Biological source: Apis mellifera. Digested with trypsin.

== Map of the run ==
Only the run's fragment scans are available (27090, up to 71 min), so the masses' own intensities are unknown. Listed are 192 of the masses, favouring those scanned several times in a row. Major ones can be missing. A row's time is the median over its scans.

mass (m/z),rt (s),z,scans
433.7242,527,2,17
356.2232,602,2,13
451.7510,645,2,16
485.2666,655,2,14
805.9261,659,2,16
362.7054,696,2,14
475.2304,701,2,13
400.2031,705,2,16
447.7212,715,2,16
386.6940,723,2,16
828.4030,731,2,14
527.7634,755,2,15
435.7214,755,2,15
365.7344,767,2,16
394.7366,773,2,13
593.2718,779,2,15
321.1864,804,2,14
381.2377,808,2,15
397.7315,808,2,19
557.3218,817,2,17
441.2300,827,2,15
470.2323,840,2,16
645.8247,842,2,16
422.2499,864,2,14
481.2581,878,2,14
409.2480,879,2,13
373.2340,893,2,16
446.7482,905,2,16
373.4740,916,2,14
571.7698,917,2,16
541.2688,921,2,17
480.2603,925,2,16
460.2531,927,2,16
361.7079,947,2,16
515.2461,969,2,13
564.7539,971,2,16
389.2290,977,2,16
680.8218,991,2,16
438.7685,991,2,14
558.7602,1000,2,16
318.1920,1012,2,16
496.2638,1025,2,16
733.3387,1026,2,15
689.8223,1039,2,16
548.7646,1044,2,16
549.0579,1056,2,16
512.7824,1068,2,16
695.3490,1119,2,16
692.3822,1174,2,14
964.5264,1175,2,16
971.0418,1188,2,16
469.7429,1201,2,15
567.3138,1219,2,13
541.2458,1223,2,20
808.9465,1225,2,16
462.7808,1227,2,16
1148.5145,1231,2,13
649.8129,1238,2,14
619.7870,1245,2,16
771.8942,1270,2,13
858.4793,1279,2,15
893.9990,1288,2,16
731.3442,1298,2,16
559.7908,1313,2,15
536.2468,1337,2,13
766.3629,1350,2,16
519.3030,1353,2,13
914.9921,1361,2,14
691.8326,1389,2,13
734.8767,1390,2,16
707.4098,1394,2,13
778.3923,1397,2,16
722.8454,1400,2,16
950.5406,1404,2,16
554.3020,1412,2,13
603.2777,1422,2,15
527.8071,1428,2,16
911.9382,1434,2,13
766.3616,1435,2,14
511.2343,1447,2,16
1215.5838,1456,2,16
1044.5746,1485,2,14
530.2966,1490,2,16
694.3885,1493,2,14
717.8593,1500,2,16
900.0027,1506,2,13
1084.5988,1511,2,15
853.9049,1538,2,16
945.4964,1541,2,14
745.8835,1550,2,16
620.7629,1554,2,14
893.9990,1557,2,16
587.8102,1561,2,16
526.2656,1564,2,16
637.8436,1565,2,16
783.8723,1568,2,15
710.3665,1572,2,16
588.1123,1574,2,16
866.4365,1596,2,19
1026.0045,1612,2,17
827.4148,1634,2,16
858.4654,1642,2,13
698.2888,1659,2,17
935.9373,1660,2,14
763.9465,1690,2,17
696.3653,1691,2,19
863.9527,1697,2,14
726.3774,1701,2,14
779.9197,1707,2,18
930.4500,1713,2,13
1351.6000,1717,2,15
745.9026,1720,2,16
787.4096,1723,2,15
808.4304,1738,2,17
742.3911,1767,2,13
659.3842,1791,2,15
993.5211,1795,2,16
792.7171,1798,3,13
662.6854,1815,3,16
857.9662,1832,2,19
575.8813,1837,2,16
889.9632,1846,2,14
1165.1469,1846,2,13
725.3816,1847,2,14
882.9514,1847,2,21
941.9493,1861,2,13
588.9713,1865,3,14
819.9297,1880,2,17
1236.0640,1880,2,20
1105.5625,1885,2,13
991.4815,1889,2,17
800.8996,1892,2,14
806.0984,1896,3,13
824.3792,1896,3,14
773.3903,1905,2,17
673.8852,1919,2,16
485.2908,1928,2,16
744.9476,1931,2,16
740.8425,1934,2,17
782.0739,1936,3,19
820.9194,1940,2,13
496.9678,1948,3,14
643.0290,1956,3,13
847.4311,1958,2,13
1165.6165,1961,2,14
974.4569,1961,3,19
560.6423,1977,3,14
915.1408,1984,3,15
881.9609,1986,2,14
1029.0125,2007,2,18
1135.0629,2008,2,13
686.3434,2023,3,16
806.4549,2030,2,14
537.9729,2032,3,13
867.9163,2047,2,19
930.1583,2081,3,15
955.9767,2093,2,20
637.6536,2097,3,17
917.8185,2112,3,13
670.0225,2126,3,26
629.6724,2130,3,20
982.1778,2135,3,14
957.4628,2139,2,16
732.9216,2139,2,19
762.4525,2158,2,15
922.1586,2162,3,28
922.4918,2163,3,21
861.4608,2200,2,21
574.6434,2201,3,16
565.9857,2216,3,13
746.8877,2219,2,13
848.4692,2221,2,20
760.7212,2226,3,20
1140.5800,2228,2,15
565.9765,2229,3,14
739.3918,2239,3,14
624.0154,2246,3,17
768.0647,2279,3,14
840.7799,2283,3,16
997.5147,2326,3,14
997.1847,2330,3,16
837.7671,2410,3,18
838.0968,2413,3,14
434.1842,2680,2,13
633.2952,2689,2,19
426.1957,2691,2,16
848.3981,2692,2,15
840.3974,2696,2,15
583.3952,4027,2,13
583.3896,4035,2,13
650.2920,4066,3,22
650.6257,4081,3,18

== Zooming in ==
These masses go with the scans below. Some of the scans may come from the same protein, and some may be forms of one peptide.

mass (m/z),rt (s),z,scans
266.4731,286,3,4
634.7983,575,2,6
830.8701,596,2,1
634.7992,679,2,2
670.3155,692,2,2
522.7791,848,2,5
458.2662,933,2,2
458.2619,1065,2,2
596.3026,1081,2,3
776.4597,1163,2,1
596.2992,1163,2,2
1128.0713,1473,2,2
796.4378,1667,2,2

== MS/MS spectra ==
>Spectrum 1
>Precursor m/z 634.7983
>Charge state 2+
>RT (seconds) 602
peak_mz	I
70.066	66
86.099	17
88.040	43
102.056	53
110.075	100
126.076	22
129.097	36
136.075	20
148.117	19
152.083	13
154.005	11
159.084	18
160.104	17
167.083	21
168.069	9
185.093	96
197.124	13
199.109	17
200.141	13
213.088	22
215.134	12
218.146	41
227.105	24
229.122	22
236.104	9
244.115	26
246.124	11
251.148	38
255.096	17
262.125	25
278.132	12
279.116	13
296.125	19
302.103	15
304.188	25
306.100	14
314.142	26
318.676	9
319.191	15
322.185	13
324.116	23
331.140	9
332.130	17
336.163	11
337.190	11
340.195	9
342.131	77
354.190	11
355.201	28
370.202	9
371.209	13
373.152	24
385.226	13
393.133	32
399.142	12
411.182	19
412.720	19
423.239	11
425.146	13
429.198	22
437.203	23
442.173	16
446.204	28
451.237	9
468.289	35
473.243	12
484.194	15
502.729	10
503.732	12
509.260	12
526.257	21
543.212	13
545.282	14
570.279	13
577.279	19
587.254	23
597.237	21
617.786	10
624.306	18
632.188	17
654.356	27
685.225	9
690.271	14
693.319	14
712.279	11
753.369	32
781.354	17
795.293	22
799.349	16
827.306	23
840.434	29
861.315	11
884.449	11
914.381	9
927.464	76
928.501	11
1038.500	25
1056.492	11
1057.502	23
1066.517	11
Potential peptides:
  DPESWGELHAK (0.99)
Peak labels:
ion	m/z
y2	218.146
y3	355.201
y4	468.289
y6	654.356
y7	840.434
y8	927.464
y9	1056.492
y10 2+	577.279
b2	213.088
b3	342.131
b8	914.381
y2-H2O	200.141
y3-H2O	337.190
y6-H2O 2+	318.676
y9-H2O	1038.500
b3-H2O	324.116
b5-H2O	597.237
a1	88.040
a2	185.093
a3	314.142
LHA internal	322.185
SWG internal	331.140
WGE internal	373.152
immonium P	70.066
immonium L/I	86.099
immonium E	102.056

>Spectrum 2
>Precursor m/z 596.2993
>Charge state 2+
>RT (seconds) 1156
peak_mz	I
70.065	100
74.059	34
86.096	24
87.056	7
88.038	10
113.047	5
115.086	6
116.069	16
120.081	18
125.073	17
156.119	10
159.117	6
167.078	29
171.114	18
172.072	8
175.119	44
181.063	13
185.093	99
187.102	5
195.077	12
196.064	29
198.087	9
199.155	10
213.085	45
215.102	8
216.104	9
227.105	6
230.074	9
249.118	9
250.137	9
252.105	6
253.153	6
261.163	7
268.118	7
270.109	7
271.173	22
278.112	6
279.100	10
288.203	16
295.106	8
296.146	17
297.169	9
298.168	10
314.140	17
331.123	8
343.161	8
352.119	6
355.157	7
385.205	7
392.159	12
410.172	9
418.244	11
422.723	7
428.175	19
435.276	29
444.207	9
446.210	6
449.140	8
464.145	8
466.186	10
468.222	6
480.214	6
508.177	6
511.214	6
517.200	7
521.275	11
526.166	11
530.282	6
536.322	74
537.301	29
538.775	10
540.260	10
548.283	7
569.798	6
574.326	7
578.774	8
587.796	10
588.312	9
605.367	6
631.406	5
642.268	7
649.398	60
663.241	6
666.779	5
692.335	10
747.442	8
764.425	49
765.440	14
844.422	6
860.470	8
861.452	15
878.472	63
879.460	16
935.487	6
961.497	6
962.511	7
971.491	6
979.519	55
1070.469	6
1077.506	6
Potential peptides:
  DPTNDLTFLR (0.99)
Peak labels:
ion	m/z
y1	175.119
y2	288.203
y3	435.276
y4	536.322
y5	649.398
y6	764.425
y7	878.472
y8	979.519
y9 2+	538.775
b2	213.085
b3	314.140
b4	428.175
y2-NH3	271.173
y3-NH3	418.244
y5-H2O	631.406
y7-H2O	860.470
y7-NH3	861.452
y8-H2O	961.497
y8-NH3	962.511
y9-NH3 2+	530.282
b2-H2O	195.077
b4-H2O	410.172
b5-NH3	526.166
a1	88.038
a2	185.093
parent-NH3 2+	587.796
ND internal	230.074
TF internal	249.118
FL internal	261.163
TND internal	331.123
NDL internal	343.161
TNDL internal	444.207
immonium P	70.065
immonium T	74.059
immonium L/I	86.096
immonium N	87.056
immonium F	120.081
y6 iso1	765.440
y7 iso1	879.460

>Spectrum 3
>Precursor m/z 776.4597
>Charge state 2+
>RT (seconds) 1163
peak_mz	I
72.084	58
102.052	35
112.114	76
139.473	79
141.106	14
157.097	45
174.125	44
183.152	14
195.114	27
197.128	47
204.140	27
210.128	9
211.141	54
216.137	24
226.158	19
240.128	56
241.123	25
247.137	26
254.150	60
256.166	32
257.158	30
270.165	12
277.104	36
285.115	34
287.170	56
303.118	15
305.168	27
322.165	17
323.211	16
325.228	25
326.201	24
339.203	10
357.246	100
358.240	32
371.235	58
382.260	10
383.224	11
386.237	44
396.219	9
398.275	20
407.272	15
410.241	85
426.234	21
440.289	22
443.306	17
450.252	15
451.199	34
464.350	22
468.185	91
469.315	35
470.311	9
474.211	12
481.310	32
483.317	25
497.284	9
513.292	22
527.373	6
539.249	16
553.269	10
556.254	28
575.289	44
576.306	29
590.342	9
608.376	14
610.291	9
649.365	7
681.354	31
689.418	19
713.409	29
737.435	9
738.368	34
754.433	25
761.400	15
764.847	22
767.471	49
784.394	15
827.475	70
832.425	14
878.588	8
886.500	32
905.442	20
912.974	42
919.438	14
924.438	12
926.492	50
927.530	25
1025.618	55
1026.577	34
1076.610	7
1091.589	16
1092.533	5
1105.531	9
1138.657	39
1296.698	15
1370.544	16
Potential peptides:
  GVVGTIVVNGEGIPIK (0.99)
Peak labels:
ion	m/z
y3	357.246
y5	527.373
y7	713.409
y8	827.475
y10	1025.618
y10 2+	513.292
y11	1138.657
b2	157.097
b3	256.166
y14-H2O 2+	689.418
b5-H2O	396.219
b7-H2O	608.376
parent-H2O 2+	767.471
immonium E	102.052

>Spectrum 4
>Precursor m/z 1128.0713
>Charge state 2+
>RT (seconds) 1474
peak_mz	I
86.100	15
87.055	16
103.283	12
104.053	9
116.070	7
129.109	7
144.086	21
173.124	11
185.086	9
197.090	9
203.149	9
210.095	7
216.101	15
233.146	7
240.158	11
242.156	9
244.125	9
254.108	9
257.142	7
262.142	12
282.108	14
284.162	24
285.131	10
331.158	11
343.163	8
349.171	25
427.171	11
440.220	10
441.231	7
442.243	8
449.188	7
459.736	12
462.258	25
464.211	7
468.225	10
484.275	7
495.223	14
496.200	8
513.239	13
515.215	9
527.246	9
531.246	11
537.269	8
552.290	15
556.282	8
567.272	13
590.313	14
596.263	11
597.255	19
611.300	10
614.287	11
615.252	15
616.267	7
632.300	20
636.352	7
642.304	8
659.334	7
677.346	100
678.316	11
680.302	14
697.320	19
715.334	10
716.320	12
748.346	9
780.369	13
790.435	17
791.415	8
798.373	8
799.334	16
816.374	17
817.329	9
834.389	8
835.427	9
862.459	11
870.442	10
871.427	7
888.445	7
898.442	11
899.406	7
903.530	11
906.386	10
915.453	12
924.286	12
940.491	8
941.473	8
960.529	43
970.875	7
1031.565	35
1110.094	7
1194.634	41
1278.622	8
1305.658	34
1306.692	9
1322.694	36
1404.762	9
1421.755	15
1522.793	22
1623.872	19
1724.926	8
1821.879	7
Potential peptides:
  STLDNTTTVQYAGLISQLSDK (0.99)
Peak labels:
ion	m/z
y2	262.142
y3	349.171
y4	462.258
y5	590.313
y6	677.346
y7	790.435
y8	903.530
y9	960.529
y10	1031.565
y11	1194.634
y12	1322.694
y13	1421.755
y14	1522.793
y15	1623.872
y16	1724.926
b5	531.246
b6	632.300
b8	834.389
y2-H2O	244.125
y3-H2O	331.158
y6-H2O	659.334
y12-NH3	1305.658
y13-NH3	1404.762
y17-NH3	1821.879
b3-H2O	284.162
b5-H2O	513.239
b6-H2O	614.287
b6-NH3	615.252
b7-H2O	715.334
b7-NH3	716.320
b8-H2O	816.374
b8-NH3	817.329
b9-H2O	915.453
b12-NH3	1278.622
NT internal	216.101
LDN internal	343.163
immonium N	87.055

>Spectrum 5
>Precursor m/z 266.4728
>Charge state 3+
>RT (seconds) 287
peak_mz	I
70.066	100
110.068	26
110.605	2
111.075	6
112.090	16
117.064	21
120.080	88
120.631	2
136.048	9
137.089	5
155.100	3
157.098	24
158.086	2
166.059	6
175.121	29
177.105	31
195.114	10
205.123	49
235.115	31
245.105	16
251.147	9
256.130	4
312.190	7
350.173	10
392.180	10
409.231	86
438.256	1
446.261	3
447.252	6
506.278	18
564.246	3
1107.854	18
Potential peptides:
  SGFPPHR (0.95)
Peak labels:
ion	m/z
y1	175.121
y3	409.231
y3 2+	205.123
y4	506.278
y1-NH3	158.086
a2	117.064
PP internal	195.114
PH internal	235.115
immonium P	70.066
immonium H	110.068
immonium R-NH3	112.090
immonium F	120.080
immonium H iso1	111.075

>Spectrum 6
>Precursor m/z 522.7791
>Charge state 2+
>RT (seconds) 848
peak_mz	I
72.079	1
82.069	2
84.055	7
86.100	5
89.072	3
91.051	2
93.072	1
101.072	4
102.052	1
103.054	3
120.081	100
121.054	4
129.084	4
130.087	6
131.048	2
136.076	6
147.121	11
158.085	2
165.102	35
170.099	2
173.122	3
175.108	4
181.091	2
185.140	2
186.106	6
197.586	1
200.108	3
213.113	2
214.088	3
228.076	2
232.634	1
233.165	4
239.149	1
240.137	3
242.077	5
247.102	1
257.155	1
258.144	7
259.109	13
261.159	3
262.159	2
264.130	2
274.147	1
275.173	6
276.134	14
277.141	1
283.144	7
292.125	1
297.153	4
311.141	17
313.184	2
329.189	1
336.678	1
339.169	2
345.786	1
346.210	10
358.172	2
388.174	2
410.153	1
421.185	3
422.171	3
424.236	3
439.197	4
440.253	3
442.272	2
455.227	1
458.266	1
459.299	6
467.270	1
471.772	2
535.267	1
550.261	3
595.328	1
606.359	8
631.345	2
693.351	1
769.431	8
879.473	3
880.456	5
Potential peptides:
  FQYFIAQK (0.99)
Peak labels:
ion	m/z
y2	275.173
y3	346.210
y4	459.299
y5	606.359
y6	769.431
b2	276.134
b3	439.197
y1-NH3	130.087
y2-NH3	258.144
y3-NH3	329.189
y4-NH3	442.272
b2-NH3	259.109
b3-H2O	421.185
b3-NH3	422.171
b7-H2O	880.456
AQ internal	200.108
FI-CO internal	233.165
FI internal	261.159
YF-CO internal	283.144
QY internal	292.125
YF internal	311.141
IAQ internal	313.184
immonium Q	101.072
immonium F	120.081
immonium Y	136.076
b2 iso1	277.141

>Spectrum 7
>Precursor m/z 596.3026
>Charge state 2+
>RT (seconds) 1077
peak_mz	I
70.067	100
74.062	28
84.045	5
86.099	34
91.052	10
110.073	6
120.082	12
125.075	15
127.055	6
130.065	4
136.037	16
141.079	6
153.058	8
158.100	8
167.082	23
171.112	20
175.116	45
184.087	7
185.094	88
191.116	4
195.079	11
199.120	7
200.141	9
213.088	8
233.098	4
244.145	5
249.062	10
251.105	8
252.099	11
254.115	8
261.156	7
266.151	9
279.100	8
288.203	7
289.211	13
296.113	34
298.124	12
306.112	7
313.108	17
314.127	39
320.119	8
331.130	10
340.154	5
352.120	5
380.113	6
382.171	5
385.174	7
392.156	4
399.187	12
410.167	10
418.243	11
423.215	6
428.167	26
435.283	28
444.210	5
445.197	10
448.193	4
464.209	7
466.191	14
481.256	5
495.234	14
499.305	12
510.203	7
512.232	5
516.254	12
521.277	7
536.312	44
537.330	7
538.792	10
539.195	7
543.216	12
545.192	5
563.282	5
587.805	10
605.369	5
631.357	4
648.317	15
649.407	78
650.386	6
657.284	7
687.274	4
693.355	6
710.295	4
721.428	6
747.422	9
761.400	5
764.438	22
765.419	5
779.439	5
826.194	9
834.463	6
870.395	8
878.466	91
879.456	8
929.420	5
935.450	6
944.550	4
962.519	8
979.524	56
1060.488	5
Same precursor as scan 2. The peaks in common include scan 2's y1, y2, y3, y4, y5, y6, y7 and y8.
Potential peptides:
  DPTNDLTFLR (0.99)
Peak labels:
ion	m/z
y1	175.116
y2	288.203
y3	435.283
y4	536.312
y5	649.407
y6	764.438
y7	878.466
y8	979.524
y9 2+	538.792
b2	213.088
b3	314.127
b4	428.167
b5	543.216
y3-NH3	418.243
y6-NH3	747.422
y8-NH3	962.519
y8-H2O 2+	481.256
b2-H2O	195.079
b3-H2O	296.113
b4-H2O	410.167
a2	185.094
parent-NH3 2+	587.805
FL internal	261.156
TND internal	331.130
TNDL internal	444.210
immonium P	70.067
immonium T	74.062
immonium L/I	86.099
immonium F	120.082
y7 iso1	879.456

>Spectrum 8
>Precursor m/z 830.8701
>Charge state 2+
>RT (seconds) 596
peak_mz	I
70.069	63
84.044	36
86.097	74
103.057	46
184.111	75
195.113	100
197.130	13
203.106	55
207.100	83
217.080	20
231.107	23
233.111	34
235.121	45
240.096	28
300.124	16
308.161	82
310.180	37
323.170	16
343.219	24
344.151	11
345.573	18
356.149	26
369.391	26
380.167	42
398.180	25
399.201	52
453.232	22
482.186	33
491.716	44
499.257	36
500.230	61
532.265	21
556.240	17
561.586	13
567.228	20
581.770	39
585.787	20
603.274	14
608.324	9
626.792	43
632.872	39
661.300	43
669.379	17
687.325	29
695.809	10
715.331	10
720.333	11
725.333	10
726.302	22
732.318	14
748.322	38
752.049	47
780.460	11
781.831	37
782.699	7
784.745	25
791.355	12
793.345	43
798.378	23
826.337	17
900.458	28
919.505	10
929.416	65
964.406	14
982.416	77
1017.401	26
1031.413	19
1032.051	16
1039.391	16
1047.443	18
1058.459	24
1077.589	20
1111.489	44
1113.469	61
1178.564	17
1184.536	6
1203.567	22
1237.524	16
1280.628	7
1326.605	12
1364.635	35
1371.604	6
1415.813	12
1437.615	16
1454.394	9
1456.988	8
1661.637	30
Potential peptides:
  HPYTPEEQELTETS (0.85)
Peak labels:
ion	m/z
y2	207.100
b2	235.121
b3	398.180
b6	725.333
b8	982.416
b8 2+	491.716
b9	1111.489
b9 2+	556.240
y5-H2O	532.265
y6-H2O	661.300
y9-H2O	1047.443
b3-H2O	380.167
b8-H2O	964.406
b12-NH3	1437.615
PEE internal	356.149
EQEL internal	500.230
immonium E-H2O	84.044
immonium L/I	86.097

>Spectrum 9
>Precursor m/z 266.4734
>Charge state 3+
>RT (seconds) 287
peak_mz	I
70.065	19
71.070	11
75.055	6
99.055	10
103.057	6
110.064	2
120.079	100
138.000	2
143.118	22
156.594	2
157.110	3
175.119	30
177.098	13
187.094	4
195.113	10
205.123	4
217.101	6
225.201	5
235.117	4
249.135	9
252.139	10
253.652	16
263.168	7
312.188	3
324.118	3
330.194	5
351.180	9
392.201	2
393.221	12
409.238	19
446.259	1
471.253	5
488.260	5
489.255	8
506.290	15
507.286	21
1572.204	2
The same precursor as scan 5 and at about the same time. Recurring here: that scan's y1, y3, y3 2+ and y4.
Potential peptides:
  SGFPPHR (0.99)
Peak labels:
ion	m/z
y1	175.119
y2	312.188
y2 2+	156.594
y3	409.238
y3 2+	205.123
y4	506.290
y4 2+	253.652
y1-H2O	157.110
y3-NH3	392.201
y4-NH3	489.255
PP internal	195.113
immonium P	70.065
immonium F	120.079

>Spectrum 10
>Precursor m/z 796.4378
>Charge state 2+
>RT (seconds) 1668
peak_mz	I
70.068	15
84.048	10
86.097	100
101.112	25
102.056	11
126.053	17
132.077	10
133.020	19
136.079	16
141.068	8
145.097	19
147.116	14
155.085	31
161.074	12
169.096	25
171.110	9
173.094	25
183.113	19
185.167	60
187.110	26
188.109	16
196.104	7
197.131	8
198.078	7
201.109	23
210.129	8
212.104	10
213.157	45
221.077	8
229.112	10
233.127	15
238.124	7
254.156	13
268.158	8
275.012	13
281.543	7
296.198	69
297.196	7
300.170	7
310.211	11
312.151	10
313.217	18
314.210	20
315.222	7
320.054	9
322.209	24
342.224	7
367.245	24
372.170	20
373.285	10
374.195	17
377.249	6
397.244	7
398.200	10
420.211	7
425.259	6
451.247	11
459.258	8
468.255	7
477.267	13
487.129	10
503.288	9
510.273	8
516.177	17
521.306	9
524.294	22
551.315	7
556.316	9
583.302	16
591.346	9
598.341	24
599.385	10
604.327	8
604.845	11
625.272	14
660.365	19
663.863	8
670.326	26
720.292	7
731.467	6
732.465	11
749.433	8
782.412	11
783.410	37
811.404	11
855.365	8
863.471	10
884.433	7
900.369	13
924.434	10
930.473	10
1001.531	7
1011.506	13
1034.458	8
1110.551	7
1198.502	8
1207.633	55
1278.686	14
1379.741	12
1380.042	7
Potential peptides:
  IVTAPVDILSYAAMK (0.99)
Peak labels:
ion	m/z
y1	147.116
y4	420.211
y5	583.302
y6	670.326
y7	783.410
y9	1011.506
y10	1110.551
y11	1207.633
y11 2+	604.327
y12	1278.686
y13	1379.741
b2	213.157
b3	314.210
b3-H2O	296.198
b4-H2O	367.245
a2	185.167
ILSY internal	477.267
immonium L/I	86.097
b3-H2O iso1	297.196

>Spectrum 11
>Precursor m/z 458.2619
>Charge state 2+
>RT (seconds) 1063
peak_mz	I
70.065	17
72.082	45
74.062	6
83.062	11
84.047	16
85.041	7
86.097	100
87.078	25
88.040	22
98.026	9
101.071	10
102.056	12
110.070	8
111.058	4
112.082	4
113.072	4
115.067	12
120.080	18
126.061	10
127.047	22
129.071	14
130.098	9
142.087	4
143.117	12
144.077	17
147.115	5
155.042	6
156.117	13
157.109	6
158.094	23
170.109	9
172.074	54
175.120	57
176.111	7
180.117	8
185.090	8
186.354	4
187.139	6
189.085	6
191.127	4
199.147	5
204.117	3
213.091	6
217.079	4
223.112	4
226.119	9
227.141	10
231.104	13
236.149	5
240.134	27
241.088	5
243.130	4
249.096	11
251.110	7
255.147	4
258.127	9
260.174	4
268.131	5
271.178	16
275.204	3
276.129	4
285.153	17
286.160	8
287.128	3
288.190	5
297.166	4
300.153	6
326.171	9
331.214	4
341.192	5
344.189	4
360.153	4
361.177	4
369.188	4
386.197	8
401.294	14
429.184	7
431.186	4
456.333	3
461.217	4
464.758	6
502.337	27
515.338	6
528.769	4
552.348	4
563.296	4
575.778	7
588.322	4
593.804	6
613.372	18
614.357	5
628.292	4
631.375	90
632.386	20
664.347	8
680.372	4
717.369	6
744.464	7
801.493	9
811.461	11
Potential peptides:
  NGIETLLR (0.90)
Peak labels:
ion	m/z
y1	175.120
y3	401.294
y4	502.337
y5	631.375
y6	744.464
y7	801.493
b2	172.074
b3	285.153
y1-H2O	157.109
y1-NH3	158.094
y2-NH3	271.178
y5-H2O	613.372
y5-NH3	614.357
b2-NH3	155.042
b3-NH3	268.131
a2	144.077
GIE internal	300.153
IET-H2O internal	326.171
IET internal	344.189
immonium T	74.062
immonium E-H2O	84.047
immonium L/I	86.097
immonium E	102.056
b3 iso1	286.160
y5 iso1	632.386

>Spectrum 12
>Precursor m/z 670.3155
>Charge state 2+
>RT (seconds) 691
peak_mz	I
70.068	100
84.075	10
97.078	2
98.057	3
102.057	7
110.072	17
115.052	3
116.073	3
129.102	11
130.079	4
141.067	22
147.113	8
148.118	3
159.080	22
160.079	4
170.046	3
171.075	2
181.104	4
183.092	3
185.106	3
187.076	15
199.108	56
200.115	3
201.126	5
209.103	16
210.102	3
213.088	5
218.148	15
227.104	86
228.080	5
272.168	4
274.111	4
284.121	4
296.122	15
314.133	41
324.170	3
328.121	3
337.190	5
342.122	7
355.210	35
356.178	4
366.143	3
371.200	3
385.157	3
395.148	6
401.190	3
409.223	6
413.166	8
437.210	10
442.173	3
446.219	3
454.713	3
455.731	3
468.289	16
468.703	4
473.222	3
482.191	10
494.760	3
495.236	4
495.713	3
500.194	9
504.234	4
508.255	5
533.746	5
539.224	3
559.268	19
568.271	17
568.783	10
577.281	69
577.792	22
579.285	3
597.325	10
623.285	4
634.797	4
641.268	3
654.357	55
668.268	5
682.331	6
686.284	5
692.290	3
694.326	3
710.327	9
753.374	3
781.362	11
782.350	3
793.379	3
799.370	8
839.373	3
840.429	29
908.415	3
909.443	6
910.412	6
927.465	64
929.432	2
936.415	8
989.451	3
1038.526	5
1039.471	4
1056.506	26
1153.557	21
Compared with scan 1, this peptide measures about 71.03 Da heavier. The peaks in common include scan 1's y2, y3, y4, y6, y7, y8, y9 and y10 2+. Shifted by that mass: scan 1's b2 to 284.121 (b3 here), b3 to 413.166 (b4 here).
Potential peptides:
  ADPESWGELHAK (0.99)
Peak labels:
ion	m/z
y1	147.113
y2	218.148
y3	355.210
y4	468.289
y5	597.325
y6	654.357
y7	840.429
y8	927.465
y9	1056.506
y10	1153.557
y10 2+	577.281
y11 2+	634.797
b2	187.076
b3	284.121
b4	413.166
b5	500.194
b6	686.284
y1-H2O	129.102
y2-NH3	201.126
y8-H2O	909.443
y8-NH3 2+	455.731
y9-NH3	1039.471
y10-H2O 2+	568.271
y10-NH3 2+	568.783
b4-H2O	395.148
b5-H2O	482.191
b6-H2O	668.268
a2	159.080
HA-CO internal	181.104
PE-CO internal	199.108
HA internal	209.103
DP internal	213.088
PE internal	227.104
PES-H2O internal	296.122
PES internal	314.133
DPE internal	342.122
GELH internal	437.210
immonium E	102.057
immonium H	110.072
PE-CO internal iso1	200.115
y10 2+ iso1	577.792

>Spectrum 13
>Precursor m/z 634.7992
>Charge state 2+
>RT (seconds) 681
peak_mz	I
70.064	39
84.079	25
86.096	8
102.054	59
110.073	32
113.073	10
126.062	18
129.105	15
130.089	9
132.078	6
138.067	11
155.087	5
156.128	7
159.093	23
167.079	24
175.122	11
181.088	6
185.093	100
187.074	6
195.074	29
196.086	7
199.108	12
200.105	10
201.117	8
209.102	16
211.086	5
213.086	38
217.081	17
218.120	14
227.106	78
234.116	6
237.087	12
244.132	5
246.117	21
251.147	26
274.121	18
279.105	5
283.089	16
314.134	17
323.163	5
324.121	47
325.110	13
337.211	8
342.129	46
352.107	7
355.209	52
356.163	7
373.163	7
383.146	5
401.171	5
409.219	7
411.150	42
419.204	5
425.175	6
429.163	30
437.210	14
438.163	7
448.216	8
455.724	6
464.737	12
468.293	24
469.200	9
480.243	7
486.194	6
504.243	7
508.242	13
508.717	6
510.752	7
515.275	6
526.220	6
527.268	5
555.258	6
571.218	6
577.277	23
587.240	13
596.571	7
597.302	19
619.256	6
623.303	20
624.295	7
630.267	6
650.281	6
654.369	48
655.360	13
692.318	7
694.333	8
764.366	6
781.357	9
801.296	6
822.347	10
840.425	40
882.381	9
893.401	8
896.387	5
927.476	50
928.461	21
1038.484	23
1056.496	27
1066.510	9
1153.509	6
The same precursor as scan 1. The peaks in common include scan 1's b3, y3, y4, y6, y7, y8, y9 and y10 2+.
Potential peptides:
  DPESWGELHAK (0.99)
Peak labels:
ion	m/z
y3	355.209
y4	468.293
y6	654.369
y7	840.425
y8	927.476
y9	1056.496
y10 2+	577.277
b2	213.086
b3	342.129
b4	429.163
b7	801.296
b9 2+	526.220
y1-H2O	129.105
y1-NH3	130.089
y2-NH3	201.117
y8-NH3 2+	455.724
y9-H2O	1038.484
b2-H2O	195.074
b3-H2O	324.121
b4-H2O	411.150
b8-H2O	896.387
a2	185.093
a3	314.134
a4	401.171
GE internal	187.074
PE-CO internal	199.108
HA internal	209.102
ES internal	217.081
PE internal	227.106
LH internal	251.147
SW internal	274.121
GELH internal	437.210
immonium P	70.064
immonium K-NH3	84.079
immonium L/I	86.096
immonium E	102.054
immonium H	110.073
immonium W	159.093

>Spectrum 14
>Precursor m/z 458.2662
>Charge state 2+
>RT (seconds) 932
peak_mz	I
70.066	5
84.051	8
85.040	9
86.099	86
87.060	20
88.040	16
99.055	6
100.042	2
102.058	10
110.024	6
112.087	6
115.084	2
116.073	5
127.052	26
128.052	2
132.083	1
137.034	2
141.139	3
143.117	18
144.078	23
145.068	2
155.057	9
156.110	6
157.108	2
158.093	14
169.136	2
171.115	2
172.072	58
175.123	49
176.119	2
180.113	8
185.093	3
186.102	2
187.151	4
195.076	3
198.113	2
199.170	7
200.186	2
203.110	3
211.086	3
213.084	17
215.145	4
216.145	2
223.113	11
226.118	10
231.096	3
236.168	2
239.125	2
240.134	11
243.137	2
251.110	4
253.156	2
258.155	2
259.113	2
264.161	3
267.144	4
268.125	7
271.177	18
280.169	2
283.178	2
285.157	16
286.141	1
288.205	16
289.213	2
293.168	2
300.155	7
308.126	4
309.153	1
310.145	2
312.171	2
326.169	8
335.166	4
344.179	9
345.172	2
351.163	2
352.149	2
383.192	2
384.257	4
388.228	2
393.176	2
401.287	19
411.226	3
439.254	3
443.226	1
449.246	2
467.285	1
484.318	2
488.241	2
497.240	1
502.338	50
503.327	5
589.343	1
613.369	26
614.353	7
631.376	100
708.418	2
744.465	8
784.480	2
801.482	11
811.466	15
The same precursor as scan 11, but 2 min earlier. Recurring here: scan 11's b2, b3, y3, y4, y5, y6 and y7.
Potential peptides:
  NGIETLLR (0.99)
Peak labels:
ion	m/z
y2	288.205
y3	401.287
y4	502.338
y5	631.376
y6	744.465
y7	801.482
b2	172.072
b3	285.157
y1-H2O	157.108
y1-NH3	158.093
y2-NH3	271.177
y5-H2O	613.369
y5-NH3	614.353
b3-H2O	267.144
b5-H2O	497.240
a2	144.078
GI-CO internal	143.117
GI internal	171.115
ET-H2O internal	213.084
TL internal	215.145
ET internal	231.096
IE internal	243.137
GIE internal	300.155
IET-H2O internal	326.169
IET internal	344.179
immonium L/I	86.099
immonium E	102.058
immonium R-NH3	112.087
y2 iso1	289.213

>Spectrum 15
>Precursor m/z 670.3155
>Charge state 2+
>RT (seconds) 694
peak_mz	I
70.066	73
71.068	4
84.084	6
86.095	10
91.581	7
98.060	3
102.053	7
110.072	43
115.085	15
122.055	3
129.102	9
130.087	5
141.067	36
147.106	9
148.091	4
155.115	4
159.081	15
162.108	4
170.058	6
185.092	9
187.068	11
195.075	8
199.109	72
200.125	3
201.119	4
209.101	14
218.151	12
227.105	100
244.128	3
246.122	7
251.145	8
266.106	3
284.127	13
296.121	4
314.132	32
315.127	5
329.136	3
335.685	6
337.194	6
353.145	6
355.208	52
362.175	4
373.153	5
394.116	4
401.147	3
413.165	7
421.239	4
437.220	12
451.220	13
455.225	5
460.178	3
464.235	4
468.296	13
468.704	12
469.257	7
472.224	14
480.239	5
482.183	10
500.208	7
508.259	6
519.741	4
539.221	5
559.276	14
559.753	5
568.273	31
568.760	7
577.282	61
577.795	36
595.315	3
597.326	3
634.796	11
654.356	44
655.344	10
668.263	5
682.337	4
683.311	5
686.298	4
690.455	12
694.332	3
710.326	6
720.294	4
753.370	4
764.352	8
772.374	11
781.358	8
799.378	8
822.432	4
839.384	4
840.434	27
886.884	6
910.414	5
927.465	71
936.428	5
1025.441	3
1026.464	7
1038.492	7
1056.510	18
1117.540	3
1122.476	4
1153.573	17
The same precursor as scan 12 and at about the same time. The peaks in common include that scan's y5, y6, y7, y8, y9, y10, y10 2+ and y11 2+.
Potential peptides:
  ADPESWGELHAK (0.99)
Peak labels:
ion	m/z
y2	218.151
y3	355.208
y4	468.296
y5	597.326
y6	654.356
y7	840.434
y8	927.465
y8 2+	464.235
y9	1056.510
y10	1153.573
y10 2+	577.282
y11 2+	634.796
b2	187.068
b3	284.127
b4	413.165
b5	500.208
b10	1122.476
y1-H2O	129.102
y1-NH3	130.087
y2-NH3	201.119
y3-H2O	337.194
y7-H2O	822.432
y8-H2O 2+	455.225
y9-H2O	1038.492
y9-H2O 2+	519.741
y10-H2O 2+	568.273
y10-NH3 2+	568.760
b3-H2O	266.106
b5-H2O	482.183
b6-H2O	668.263
a2	159.081
PE-CO internal	199.109
HA internal	209.101
PE internal	227.105
LH internal	251.145
PES-H2O internal	296.121
PES internal	314.132
WGE internal	373.153
GELH internal	437.220
ESWG internal	460.178
immonium P	70.066
immonium L/I	86.095
immonium E	102.053
immonium H	110.072
immonium P iso1	71.068

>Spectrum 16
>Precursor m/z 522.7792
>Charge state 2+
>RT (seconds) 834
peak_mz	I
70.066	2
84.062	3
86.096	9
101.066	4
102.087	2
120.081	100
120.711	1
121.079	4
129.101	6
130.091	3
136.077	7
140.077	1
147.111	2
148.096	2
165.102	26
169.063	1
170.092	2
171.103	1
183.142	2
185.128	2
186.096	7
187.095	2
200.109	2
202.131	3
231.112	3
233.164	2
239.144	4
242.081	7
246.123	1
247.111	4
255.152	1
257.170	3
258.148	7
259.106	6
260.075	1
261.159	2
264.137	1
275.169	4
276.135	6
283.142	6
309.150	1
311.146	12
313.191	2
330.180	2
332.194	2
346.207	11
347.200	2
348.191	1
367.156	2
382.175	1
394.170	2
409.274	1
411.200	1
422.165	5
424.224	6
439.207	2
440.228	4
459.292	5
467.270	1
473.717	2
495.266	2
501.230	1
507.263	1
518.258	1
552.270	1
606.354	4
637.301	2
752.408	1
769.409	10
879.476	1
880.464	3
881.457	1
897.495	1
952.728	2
The same precursor as scan 6 and at about the same time. Recurring here: scan 6's b2, b3, y2, y3, y4 and y5.
Potential peptides:
  FQYFIAQK (0.99)
Peak labels:
ion	m/z
y1	147.111
y2	275.169
y3	346.207
y4	459.292
y5	606.354
y6	769.409
y7	897.495
b2	276.135
b3	439.207
y1-H2O	129.101
y1-NH3	130.091
y2-NH3	258.148
y6-NH3	752.408
b2-NH3	259.106
b3-NH3	422.165
b7-H2O	880.464
a3	411.200
IA internal	185.128
FI-CO internal	233.164
FI internal	261.159
IAQ internal	313.191
FIA internal	332.194
YFI internal	424.224
YFIA internal	495.266
immonium L/I	86.096
immonium F	120.081
immonium Y	136.077
b7-H2O iso1	881.457

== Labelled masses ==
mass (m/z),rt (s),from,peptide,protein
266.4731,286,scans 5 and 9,SGFPPHR,L-lactate dehydrogenase A-like 6A (A0A7M7R5B5)
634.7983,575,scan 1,DPESWGELHAK,L-lactate dehydrogenase A-like 6A (A0A7M7R5B5)
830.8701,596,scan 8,HPYTPEEQELTETS,L-lactate dehydrogenase A-like 6A (A0A7M7R5B5)
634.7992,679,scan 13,DPESWGELHAK,L-lactate dehydrogenase A-like 6A (A0A7M7R5B5)
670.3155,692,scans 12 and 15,ADPESWGELHAK,L-lactate dehydrogenase A-like 6A (A0A7M7R5B5)
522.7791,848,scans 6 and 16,FQYFIAQK,L-lactate dehydrogenase A-like 6A (A0A7M7R5B5)
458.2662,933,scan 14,NGIETLLR,L-lactate dehydrogenase A-like 6A (A0A7M7R5B5)
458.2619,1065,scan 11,NGIETLLR,L-lactate dehydrogenase A-like 6A (A0A7M7R5B5)
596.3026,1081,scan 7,DPTNDLTFLR,Dynein light chain roadblock (A0A7M7IH63)
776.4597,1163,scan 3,GVVGTIVVNGEGIPIK,Dynein light chain roadblock (A0A7M7IH63)
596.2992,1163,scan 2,DPTNDLTFLR,Dynein light chain roadblock (A0A7M7IH63)
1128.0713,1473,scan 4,STLDNTTTVQYAGLISQLSDK,Dynein light chain roadblock (A0A7M7IH63)
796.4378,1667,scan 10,IVTAPVDILSYAAMK,L-lactate dehydrogenase A-like 6A (A0A7M7R5B5)

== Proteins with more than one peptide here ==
- Scans 1, 5, 6, 8, 9, 10, 11, 12, 13, 14, 15 and 16: 7 peptides of L-lactate dehydrogenase A-like 6A (411189, A0A7M7R5B5). These scans cover residues 147-161, 163-169, 182-189, 234-245 and 311-332 of its 348 residues.
- Scans 2, 3, 4 and 7: 3 peptides of Dynein light chain roadblock (726176, A0A7M7IH63). These scans cover residues 17-53 and 62-71 of its 97 residues.